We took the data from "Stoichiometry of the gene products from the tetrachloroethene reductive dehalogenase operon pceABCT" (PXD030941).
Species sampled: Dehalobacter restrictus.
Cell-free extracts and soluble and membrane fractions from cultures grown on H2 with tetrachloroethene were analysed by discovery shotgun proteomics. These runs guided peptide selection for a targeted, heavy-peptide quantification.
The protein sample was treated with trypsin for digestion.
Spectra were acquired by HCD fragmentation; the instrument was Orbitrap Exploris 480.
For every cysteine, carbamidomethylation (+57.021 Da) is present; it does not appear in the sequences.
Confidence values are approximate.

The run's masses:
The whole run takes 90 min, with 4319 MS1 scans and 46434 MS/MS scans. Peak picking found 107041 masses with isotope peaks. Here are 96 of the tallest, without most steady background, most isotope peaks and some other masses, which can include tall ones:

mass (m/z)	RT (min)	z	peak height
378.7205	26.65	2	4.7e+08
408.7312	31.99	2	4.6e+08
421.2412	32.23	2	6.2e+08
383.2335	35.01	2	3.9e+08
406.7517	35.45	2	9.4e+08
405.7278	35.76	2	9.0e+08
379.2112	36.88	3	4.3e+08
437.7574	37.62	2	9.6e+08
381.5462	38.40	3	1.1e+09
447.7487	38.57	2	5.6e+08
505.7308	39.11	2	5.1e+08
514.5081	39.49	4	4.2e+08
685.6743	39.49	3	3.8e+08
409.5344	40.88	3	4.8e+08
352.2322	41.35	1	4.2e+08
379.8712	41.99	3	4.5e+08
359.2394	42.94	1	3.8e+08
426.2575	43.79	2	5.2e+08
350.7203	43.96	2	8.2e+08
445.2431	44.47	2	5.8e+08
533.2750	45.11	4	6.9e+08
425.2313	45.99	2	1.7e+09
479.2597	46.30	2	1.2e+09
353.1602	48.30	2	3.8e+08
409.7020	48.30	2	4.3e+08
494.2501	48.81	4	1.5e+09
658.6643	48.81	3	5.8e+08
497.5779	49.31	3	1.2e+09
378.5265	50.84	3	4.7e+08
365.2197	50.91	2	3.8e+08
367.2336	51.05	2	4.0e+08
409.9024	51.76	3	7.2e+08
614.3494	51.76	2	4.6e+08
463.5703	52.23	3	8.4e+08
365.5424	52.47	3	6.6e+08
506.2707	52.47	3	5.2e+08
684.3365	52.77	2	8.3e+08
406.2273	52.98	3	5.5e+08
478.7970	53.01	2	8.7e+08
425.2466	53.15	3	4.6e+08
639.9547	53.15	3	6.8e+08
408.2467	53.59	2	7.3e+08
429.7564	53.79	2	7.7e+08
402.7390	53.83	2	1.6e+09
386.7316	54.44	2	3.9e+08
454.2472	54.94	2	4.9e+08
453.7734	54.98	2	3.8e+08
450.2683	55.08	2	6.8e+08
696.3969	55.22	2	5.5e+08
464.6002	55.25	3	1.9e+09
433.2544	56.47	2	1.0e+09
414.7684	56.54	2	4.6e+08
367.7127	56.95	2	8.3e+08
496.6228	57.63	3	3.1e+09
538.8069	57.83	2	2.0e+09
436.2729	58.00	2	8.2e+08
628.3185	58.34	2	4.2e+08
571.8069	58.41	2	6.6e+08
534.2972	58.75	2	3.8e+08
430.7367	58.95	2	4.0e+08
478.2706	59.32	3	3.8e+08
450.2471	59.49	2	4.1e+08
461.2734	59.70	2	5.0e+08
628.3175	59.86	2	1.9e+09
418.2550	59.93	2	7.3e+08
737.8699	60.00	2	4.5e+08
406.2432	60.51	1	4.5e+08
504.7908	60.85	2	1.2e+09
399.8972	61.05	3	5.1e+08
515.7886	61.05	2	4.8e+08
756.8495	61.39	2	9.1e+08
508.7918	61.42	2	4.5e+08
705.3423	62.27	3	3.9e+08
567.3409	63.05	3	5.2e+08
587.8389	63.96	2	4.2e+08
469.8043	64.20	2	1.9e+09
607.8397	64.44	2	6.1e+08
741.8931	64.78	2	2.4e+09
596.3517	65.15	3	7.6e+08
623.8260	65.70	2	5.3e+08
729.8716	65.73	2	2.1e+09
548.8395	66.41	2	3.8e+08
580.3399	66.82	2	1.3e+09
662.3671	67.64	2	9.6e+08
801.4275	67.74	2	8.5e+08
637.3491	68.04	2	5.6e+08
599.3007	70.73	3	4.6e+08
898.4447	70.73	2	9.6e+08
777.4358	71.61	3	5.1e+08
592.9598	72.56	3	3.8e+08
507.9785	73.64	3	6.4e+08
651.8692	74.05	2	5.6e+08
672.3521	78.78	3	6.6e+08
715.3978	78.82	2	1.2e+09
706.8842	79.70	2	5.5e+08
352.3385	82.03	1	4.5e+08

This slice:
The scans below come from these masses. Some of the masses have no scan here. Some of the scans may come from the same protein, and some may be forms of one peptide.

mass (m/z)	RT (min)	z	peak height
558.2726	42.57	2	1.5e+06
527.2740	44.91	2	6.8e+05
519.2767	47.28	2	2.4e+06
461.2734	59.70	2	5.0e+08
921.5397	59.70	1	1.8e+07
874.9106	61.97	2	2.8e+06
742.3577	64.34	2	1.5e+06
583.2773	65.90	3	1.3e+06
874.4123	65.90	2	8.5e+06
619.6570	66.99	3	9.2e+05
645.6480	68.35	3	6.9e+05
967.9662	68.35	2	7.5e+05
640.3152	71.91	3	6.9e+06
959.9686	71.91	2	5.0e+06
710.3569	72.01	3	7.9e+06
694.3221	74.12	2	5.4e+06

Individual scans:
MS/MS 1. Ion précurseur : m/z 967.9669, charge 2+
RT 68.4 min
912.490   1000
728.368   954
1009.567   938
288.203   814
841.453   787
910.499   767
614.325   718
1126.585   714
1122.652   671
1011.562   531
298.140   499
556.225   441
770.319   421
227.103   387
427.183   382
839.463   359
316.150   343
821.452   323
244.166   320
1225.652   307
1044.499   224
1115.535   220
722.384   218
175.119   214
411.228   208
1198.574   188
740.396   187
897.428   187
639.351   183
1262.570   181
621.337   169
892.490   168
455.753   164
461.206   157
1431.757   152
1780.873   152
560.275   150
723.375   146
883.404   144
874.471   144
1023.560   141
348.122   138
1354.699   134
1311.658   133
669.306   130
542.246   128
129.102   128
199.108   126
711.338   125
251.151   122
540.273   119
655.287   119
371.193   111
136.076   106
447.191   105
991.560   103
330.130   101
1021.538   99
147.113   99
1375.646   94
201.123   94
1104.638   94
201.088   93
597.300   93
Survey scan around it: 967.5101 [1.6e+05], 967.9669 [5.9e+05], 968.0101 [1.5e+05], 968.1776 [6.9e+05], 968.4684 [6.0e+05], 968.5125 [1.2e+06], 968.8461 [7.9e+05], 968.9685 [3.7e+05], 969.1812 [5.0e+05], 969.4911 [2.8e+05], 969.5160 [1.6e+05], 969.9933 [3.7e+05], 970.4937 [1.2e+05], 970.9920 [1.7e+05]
Suggested sequence: VTDMLIM[Oxidation]AFSSGTTGYPK
How sure: firm
Protein: AMP-binding protein (GQ588_09185, A0A857DHM1)
Ions assigned:
147.113,y1
244.166,y2
897.428,y9
1044.499,y10
1115.535,y11
1262.570,y12
1375.646,y13
201.123,b2
316.150,b3
447.191,b4
560.275,b5
129.102,y1-H2O
1198.574,y12-CH4SO
1311.658,y13-CH4SO
298.140,b3-H2O
136.076,Imm-Y
Another precursor seems to contribute: IHTSTVTVAVLPEAEEVDVAINPNDIR, 3+, precursor 968.18. Ions: y1 175.119, b2 251.151, y2 288.203, y5 614.325, y6 728.368, b7 740.396, b8 839.463, y7 841.453, b9 910.499, y8 912.490, b10 1009.567, y9 1011.562, b11 1122.652, y10 1126.585, y11 1225.652, y12 1354.699, y16 1780.873

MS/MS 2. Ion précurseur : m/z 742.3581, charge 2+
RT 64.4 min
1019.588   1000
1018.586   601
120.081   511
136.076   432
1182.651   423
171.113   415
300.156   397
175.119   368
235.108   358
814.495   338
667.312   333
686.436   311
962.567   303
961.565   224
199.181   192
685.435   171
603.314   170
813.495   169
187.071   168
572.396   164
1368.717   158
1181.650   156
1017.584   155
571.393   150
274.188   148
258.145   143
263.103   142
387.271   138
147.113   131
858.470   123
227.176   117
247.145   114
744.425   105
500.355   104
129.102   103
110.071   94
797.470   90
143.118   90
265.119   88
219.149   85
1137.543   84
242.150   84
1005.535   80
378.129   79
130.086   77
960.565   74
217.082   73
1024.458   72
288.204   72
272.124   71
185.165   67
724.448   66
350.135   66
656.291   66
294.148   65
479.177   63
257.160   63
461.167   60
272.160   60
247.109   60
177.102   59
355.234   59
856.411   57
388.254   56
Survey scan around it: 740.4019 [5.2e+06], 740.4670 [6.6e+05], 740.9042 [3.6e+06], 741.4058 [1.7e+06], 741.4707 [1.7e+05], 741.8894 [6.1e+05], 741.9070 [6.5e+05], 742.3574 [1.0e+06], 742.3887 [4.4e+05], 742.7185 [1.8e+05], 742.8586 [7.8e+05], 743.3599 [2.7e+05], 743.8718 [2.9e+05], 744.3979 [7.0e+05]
Suggested sequence: DFDTFNGADILQK
How sure: good
Protein: AMP-binding protein (GQ588_09185, A0A857DHM1)
Ions assigned:
147.113,y1
388.254,y3
744.425,y7
858.470,y8
1005.535,y9
263.103,b2
378.129,b3
479.177,b4
129.102,y1-H2O
130.086,y1-NH3
257.160,y2-H2O
258.145,y2-NH3
461.167,b4-H2O
235.108,a2
350.135,a3
120.081,Imm-F

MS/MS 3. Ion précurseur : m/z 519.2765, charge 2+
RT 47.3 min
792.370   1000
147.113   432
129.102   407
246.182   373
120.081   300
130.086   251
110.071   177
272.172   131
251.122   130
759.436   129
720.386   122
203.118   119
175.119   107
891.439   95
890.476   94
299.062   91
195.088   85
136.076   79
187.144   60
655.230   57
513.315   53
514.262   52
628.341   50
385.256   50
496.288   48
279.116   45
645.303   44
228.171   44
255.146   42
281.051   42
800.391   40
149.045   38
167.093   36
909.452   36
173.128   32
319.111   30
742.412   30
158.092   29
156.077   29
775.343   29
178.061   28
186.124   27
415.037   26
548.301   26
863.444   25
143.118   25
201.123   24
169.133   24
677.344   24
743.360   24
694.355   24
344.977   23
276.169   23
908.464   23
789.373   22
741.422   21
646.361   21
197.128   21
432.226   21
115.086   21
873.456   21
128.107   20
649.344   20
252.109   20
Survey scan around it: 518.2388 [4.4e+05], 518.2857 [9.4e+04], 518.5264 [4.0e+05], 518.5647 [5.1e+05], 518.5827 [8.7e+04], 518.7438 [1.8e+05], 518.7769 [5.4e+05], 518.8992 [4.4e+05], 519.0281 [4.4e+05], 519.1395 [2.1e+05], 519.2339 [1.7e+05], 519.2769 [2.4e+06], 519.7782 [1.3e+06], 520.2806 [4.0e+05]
Suggested sequence: FMLREDVK
How sure: firm
Protein: AMP-binding protein (GQ588_09185, A0A857DHM1)
Ions assigned:
147.113,y1
246.182,y2
759.436,y6
890.476,y7
279.116,b2
548.301,b4
677.344,b5
792.370,b6
891.439,b7
129.102,y1-H2O
130.086,y1-NH3
228.171,y2-H2O
628.341,y5-H2O
741.422,y6-H2O
742.412,y6-NH3
873.456,y7-NH3
775.343,b6-NH3
251.122,a2
649.344,a5
863.444,a7
514.262,internal LRED
120.081,Imm-F

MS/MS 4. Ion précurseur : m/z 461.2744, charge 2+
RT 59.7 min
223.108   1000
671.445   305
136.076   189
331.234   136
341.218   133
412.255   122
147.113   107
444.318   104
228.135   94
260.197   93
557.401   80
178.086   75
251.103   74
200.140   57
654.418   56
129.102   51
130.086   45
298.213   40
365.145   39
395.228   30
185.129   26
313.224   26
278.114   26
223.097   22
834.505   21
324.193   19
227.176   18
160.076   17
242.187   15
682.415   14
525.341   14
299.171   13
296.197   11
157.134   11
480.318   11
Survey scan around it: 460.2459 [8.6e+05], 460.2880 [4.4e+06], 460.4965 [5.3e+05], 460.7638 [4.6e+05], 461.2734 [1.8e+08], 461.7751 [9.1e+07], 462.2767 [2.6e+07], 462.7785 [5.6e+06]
Suggested sequence: SYNLLALK
How sure: firm
Protein: AMP-binding protein (GQ588_09185, A0A857DHM1)
Ions assigned:
147.113,y1
260.197,y2
331.234,y3
444.318,y4
557.401,y5
671.445,y6
834.505,y7
251.103,b2
365.145,b3
129.102,y1-H2O
130.086,y1-NH3
242.187,y2-H2O
313.224,y3-H2O
654.418,y6-NH3
223.108,a2
157.134,internal LA-CO
185.129,internal LA
200.140,internal NL-CO
227.176,internal LL
228.135,internal NL
278.114,internal YN
298.213,internal LLA
341.218,internal NLL
412.255,internal NLLA
136.076,Imm-Y

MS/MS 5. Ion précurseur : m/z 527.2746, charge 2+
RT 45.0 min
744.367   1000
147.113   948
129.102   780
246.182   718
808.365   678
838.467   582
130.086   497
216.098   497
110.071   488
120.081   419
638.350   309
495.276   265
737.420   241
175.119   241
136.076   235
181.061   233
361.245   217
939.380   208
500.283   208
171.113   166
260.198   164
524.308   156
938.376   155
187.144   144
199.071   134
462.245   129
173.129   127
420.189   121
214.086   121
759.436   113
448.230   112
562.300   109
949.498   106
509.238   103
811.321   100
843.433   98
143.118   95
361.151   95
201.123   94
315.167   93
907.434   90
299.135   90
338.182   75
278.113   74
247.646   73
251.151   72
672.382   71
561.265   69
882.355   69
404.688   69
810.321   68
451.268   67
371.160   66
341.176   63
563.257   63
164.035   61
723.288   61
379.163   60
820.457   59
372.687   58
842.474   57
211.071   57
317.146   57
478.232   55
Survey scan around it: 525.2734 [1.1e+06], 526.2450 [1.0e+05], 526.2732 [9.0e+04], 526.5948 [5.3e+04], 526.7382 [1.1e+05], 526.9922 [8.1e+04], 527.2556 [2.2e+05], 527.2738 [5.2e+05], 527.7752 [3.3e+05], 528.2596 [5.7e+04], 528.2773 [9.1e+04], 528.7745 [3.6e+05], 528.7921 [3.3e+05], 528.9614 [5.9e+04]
Compared with scan 3, this peptide measures about 16.00 Da heavier. Shared peaks include scan 3's y1, y2 and y6. Moved by the same mass: scan 3's b6 to 808.365, b7 to 907.434.
Suggested sequence: FM[Oxidation]LREDVK
How sure: good
Protein: AMP-binding protein (GQ588_09185, A0A857DHM1)
Ions assigned:
147.113,y1
246.182,y2
759.436,y6
808.365,b6
404.688,b6++
907.434,b7
129.102,y1-H2O
130.086,y1-NH3
315.167,y5-NH3++
842.474,y7-CH4SO
744.367,b6-CH4SO
843.433,b7-CH4SO
495.276,precursor-CH4SO++
120.081,Imm-F

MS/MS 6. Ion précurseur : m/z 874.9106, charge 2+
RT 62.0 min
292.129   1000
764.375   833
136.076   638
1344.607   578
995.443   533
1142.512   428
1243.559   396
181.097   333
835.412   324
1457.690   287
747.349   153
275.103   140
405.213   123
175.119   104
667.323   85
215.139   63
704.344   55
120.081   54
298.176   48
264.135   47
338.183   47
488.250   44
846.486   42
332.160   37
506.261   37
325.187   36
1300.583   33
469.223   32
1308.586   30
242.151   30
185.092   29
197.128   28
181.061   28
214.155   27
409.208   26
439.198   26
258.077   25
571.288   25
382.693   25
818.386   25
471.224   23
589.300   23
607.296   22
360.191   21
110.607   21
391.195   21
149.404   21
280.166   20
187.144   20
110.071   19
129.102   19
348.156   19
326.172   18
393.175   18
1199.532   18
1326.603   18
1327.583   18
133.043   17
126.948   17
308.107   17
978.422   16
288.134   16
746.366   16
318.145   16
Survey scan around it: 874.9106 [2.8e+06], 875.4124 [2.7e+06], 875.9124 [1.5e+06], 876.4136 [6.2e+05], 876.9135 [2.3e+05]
Suggested sequence: YQITTFCAPPTMYR
How sure: firm
Protein: AMP-binding protein (GQ588_09185, A0A857DHM1)
Ions assigned:
175.119,y1
338.183,y2
469.223,y3
667.323,y5
764.375,y6
835.412,y7
995.443,y8
1142.512,y9
1243.559,y10
1344.607,y11
1457.690,y12
292.129,b2
405.213,b3
506.261,b4
746.366,y6-H2O
747.349,y6-NH3
818.386,y7-NH3
409.208,y7-H2O++
978.422,y8-NH3
1326.603,y11-H2O
1327.583,y11-NH3
275.103,b2-NH3
488.250,b4-H2O
589.300,b5-H2O
264.135,a2
187.144,internal IT-CO
197.128,internal IT-H2O
214.155,internal QI-CO
215.139,internal IT
242.151,internal QI
308.107,internal FC
120.081,Imm-F
133.043,Imm-C(cam)
136.076,Imm-Y

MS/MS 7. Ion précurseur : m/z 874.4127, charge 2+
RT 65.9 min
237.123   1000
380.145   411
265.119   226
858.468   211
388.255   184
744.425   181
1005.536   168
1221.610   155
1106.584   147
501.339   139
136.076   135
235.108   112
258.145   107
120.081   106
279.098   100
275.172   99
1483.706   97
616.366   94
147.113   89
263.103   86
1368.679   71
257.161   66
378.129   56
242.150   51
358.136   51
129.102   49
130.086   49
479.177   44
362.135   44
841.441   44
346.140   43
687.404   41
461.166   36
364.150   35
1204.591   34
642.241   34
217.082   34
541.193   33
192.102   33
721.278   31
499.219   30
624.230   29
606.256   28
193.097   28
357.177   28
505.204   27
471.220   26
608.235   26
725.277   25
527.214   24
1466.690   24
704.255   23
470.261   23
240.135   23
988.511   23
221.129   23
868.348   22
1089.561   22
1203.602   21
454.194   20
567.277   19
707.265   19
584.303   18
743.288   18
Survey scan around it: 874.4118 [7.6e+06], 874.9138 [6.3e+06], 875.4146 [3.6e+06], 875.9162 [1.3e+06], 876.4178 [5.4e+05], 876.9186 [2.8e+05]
Against scan 2, this peptide measures about 264.11 Da heavier. The peaks in common include scan 2's y1, y3, y7, y8 and y9. Shifted by that mass: scan 2's b2 to 527.214 (b4 here), b3 to 642.241 (b5 here), b4 to 743.288 (b6 here).
Suggested sequence: TYDFDTFNGADILQK
How sure: firm
Protein: AMP-binding protein (GQ588_09185, A0A857DHM1)
Ions assigned:
147.113,y1
275.172,y2
388.255,y3
501.339,y4
616.366,y5
687.404,y6
744.425,y7
858.468,y8
1005.536,y9
1106.584,y10
1221.610,y11
1368.679,y12
1483.706,y13
265.119,b2
380.145,b3
527.214,b4
642.241,b5
743.288,b6
129.102,y1-H2O
130.086,y1-NH3
257.161,y2-H2O
258.145,y2-NH3
841.441,y8-NH3
988.511,y9-NH3
1089.561,y10-NH3
1203.602,y11-H2O
1204.591,y11-NH3
1466.690,y13-NH3
362.135,b3-H2O
624.230,b5-H2O
725.277,b6-H2O
237.123,a2
499.219,a4
217.082,internal DT
235.108,internal DF-CO
242.150,internal LQ
263.103,internal DF
279.098,internal YD
346.140,internal FDT-H2O
357.177,internal GADI
358.136,internal NGAD
364.150,internal FDT
378.129,internal DFD
470.261,internal DILQ
479.177,internal DFDT
541.193,internal YDFD
120.081,Imm-F
136.076,Imm-Y

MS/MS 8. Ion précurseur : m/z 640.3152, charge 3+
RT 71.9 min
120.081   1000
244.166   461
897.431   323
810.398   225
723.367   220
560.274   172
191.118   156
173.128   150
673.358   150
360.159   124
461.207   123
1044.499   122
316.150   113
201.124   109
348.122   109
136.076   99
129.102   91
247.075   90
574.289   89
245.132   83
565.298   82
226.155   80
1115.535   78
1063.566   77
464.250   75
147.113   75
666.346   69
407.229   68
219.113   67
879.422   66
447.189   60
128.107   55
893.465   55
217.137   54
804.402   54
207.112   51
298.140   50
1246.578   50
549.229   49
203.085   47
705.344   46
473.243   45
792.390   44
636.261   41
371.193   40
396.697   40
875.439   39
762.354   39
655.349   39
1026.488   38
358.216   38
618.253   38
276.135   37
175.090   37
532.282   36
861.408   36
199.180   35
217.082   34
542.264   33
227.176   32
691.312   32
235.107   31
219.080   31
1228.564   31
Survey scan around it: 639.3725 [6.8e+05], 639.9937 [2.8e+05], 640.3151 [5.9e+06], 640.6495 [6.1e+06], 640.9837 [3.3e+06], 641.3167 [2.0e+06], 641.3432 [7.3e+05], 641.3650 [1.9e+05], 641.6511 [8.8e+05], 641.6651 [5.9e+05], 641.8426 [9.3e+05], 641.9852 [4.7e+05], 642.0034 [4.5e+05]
Compared with scan 1, the neutral mass is about 16.00 Da lighter. The peaks in common include scan 1's b3, b4, b5, y1, y2, y9, y10 and y11. Shifted by that mass: scan 1's y12 to 1246.578.
Suggested sequence: VTDMLIMAFSSGTTGYPK
How sure: firm
Protein: AMP-binding protein (GQ588_09185, A0A857DHM1)
Ions assigned:
147.113,y1
244.166,y2
407.229,y3
464.250,y4
565.298,y5
666.346,y6
723.367,y7
810.398,y8
897.431,y9
1044.499,y10
1115.535,y11
1246.578,y12
201.124,b2
316.150,b3
447.189,b4
560.274,b5
673.358,b6
804.402,b7
875.439,b8
129.102,y1-H2O
226.155,y2-H2O
792.390,y8-H2O
396.697,y8-H2O++
879.422,y9-H2O
1026.488,y10-H2O
1228.564,y12-H2O
298.140,b3-H2O
542.264,b5-H2O
655.349,b6-H2O
173.128,a2
532.282,a5
175.090,internal MA-CO
191.118,internal AF-CO
199.180,internal LI-CO
203.085,internal MA
207.112,internal FS-CO
217.082,internal TD
217.137,internal ML-CO
219.080,internal DM-CO
219.113,internal AF
227.176,internal LI
235.107,internal FS
245.132,internal ML
247.075,internal DM
348.122,internal TDM
358.216,internal MLI
360.159,internal DML
461.207,internal TDML
473.243,internal DMLI
120.081,Imm-F
136.076,Imm-Y

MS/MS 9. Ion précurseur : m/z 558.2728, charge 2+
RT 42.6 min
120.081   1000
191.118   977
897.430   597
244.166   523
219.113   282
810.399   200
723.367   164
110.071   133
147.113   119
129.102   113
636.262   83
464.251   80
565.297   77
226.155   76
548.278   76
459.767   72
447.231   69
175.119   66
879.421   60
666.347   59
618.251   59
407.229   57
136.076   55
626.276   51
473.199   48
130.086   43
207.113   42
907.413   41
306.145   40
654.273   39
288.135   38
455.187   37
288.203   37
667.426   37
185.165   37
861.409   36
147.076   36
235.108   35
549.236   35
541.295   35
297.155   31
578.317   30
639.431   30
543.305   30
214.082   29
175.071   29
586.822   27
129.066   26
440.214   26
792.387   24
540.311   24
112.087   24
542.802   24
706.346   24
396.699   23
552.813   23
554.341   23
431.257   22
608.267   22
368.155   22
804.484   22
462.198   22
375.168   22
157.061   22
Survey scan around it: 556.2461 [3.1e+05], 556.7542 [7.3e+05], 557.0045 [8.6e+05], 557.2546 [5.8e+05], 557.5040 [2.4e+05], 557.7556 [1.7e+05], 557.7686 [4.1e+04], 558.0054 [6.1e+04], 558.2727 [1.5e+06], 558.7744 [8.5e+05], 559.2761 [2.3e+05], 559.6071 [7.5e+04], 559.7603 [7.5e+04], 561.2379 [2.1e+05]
Relative to scan 8, the neutral mass is about 803.39 Da lighter. The peaks in common include that scan's y2, y3, y4, y5, y6, y7, y8 and y9.
Suggested sequence: AFSSGTTGYPK
How sure: firm
Protein: AMP-binding protein (GQ588_09185, A0A857DHM1)
Ions assigned:
147.113,y1
244.166,y2
407.229,y3
464.251,y4
565.297,y5
666.347,y6
723.367,y7
810.399,y8
897.430,y9
219.113,b2
306.145,b3
129.102,y1-H2O
130.086,y1-NH3
226.155,y2-H2O
706.346,y7-NH3
792.387,y8-H2O
396.699,y8-H2O++
879.421,y9-H2O
440.214,y9-H2O++
288.135,b3-H2O
375.168,b4-H2O
191.118,a2
147.076,internal SS-CO
157.061,internal SS-H2O
175.071,internal SS
207.113,internal FS-CO
235.108,internal FS
120.081,Imm-F
136.076,Imm-Y

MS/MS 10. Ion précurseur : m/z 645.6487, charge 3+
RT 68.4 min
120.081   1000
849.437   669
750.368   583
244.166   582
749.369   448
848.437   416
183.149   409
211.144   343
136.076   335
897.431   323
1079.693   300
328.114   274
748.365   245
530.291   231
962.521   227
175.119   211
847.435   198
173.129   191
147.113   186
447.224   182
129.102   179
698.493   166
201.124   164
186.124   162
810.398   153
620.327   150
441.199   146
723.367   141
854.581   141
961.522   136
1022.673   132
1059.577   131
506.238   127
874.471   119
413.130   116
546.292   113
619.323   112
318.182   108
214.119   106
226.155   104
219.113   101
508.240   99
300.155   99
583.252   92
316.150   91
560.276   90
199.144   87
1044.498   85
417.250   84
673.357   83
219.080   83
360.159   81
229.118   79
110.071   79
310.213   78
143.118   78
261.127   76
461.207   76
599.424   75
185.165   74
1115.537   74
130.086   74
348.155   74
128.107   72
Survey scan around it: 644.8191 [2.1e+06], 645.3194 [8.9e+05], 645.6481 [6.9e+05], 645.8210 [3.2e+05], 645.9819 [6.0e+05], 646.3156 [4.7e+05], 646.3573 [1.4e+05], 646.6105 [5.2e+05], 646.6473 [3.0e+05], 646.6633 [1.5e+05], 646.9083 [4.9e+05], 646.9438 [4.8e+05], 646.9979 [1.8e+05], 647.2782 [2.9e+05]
Same neutral mass as scan 1, at another charge and at about the same time. The peaks in common include that scan's b2, b3, b5, y1, y2, y9, y10 and y11.
Suggested sequence: VTDMLIM[Oxidation]AFSSGTTGYPK
How sure: firm
Protein: AMP-binding protein (GQ588_09185, A0A857DHM1)
Ions assigned:
147.113,y1
244.166,y2
723.367,y7
810.398,y8
897.431,y9
1044.498,y10
1115.537,y11
201.124,b2
316.150,b3
560.276,b5
673.357,b6
129.102,y1-H2O
130.086,y1-NH3
226.155,y2-H2O
447.224,y4-NH3
173.129,a2
360.159,internal DML
461.207,internal TDML
120.081,Imm-F
136.076,Imm-Y
Another precursor seems to contribute: DDPLVELAMER, 2+, precursor 644.32. Ions: y1 175.119, b3 328.114, b4 441.199, y4 506.238, y5 619.323, y6 748.365, y7 847.435

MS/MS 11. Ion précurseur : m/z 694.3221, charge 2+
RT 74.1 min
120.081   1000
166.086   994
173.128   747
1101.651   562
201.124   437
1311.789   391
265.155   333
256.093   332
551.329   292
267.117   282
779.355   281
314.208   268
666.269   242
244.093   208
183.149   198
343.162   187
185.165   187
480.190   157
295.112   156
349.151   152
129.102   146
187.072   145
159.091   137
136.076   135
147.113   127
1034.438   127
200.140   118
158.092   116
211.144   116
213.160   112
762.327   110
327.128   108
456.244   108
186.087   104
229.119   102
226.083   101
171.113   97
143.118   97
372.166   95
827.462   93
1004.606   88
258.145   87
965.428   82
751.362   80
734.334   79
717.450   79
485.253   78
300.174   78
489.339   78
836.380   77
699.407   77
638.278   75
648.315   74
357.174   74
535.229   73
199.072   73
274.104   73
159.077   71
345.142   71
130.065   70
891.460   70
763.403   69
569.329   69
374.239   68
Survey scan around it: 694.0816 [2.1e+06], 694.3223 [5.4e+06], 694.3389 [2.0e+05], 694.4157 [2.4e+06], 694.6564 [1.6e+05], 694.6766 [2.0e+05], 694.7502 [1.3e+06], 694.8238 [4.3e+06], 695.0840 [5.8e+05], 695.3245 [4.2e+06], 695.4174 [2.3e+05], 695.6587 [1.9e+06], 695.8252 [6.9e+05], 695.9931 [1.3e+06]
Suggested sequence: MYGQWLGESAVF
How sure: firm
Protein: AMP-binding protein (GQ588_09185, A0A857DHM1)
Ions assigned:
166.086,y1
265.155,y2
295.112,b2
480.190,b4
666.269,b5
779.355,b6
836.380,b7
965.428,b8
762.327,b6-NH3
1034.438,b9-H2O
267.117,a2
638.278,a5
751.362,a6
256.093,internal GES-H2O
258.145,internal SAV
274.104,internal GES
345.142,internal GESA
349.151,internal YGQ
372.166,internal GQW
485.253,internal GQWL
535.229,internal YGQW
120.081,Imm-F
136.076,Imm-Y
159.091,Imm-W

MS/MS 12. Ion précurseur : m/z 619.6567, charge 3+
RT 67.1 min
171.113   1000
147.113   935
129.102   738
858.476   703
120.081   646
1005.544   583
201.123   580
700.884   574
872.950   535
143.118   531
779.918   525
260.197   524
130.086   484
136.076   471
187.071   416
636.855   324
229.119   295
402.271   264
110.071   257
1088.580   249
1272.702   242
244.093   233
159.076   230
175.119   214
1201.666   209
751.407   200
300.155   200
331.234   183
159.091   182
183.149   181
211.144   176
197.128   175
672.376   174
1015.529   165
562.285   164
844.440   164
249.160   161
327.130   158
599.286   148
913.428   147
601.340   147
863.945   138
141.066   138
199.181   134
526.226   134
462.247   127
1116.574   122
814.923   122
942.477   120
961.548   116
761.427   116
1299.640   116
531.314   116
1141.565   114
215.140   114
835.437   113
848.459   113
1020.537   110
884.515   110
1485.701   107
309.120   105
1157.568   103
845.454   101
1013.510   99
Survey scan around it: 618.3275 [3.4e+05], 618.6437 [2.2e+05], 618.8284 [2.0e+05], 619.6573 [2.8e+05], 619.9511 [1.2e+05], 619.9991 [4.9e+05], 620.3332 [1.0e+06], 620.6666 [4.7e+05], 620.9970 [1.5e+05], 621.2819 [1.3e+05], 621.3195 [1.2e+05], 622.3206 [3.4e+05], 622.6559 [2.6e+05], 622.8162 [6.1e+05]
Suggested sequence: VEPGGLHFTISDTGWLK
How sure: fair
Protein: AMP-binding protein (GQ588_09185, A0A857DHM1), if the peptide is right
Ions assigned:
147.113,y1
260.197,y2
1020.537,y9
814.923,y15++
229.119,b2
129.102,y1-H2O
130.086,y1-NH3
201.123,a2
462.247,internal PGGLH
110.071,Imm-H
120.081,Imm-F
159.091,Imm-W

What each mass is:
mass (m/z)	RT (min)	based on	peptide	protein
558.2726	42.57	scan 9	AFSSGTTGYPK	AMP-binding protein (A0A857DHM1)
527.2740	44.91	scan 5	FM[Oxidation]LREDVK	AMP-binding protein (A0A857DHM1)
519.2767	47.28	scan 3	FMLREDVK	AMP-binding protein (A0A857DHM1)
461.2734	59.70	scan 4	SYNLLALK	AMP-binding protein (A0A857DHM1)
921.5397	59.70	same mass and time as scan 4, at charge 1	SYNLLALK	AMP-binding protein (A0A857DHM1)
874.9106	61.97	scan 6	YQITTFCAPPTMYR	AMP-binding protein (A0A857DHM1)
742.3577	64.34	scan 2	DFDTFNGADILQK	AMP-binding protein (A0A857DHM1)
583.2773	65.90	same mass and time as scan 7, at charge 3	TYDFDTFNGADILQK	AMP-binding protein (A0A857DHM1)
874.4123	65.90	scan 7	TYDFDTFNGADILQK	AMP-binding protein (A0A857DHM1)
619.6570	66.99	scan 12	VEPGGLHFTISDTGWLK (uncertain)	AMP-binding protein (A0A857DHM1), if the peptide is right
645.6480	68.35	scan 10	VTDMLIM[Oxidation]AFSSGTTGYPK	AMP-binding protein (A0A857DHM1)
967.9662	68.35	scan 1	VTDMLIM[Oxidation]AFSSGTTGYPK	AMP-binding protein (A0A857DHM1)
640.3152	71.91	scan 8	VTDMLIMAFSSGTTGYPK	AMP-binding protein (A0A857DHM1)
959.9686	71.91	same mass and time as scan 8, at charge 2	VTDMLIMAFSSGTTGYPK	AMP-binding protein (A0A857DHM1)
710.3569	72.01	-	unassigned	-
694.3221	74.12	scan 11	MYGQWLGESAVF	AMP-binding protein (A0A857DHM1)

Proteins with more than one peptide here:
- Scans 1, 2, 3, 4, 5, 6, 7, 8, 9, 10 and 11: 8 peptides of AMP-binding protein (GQ588_09185, A0A857DHM1). These scans cover residues 202-219, 263-289 and 293-322 of its 562 residues. Scan 12 may belong here too.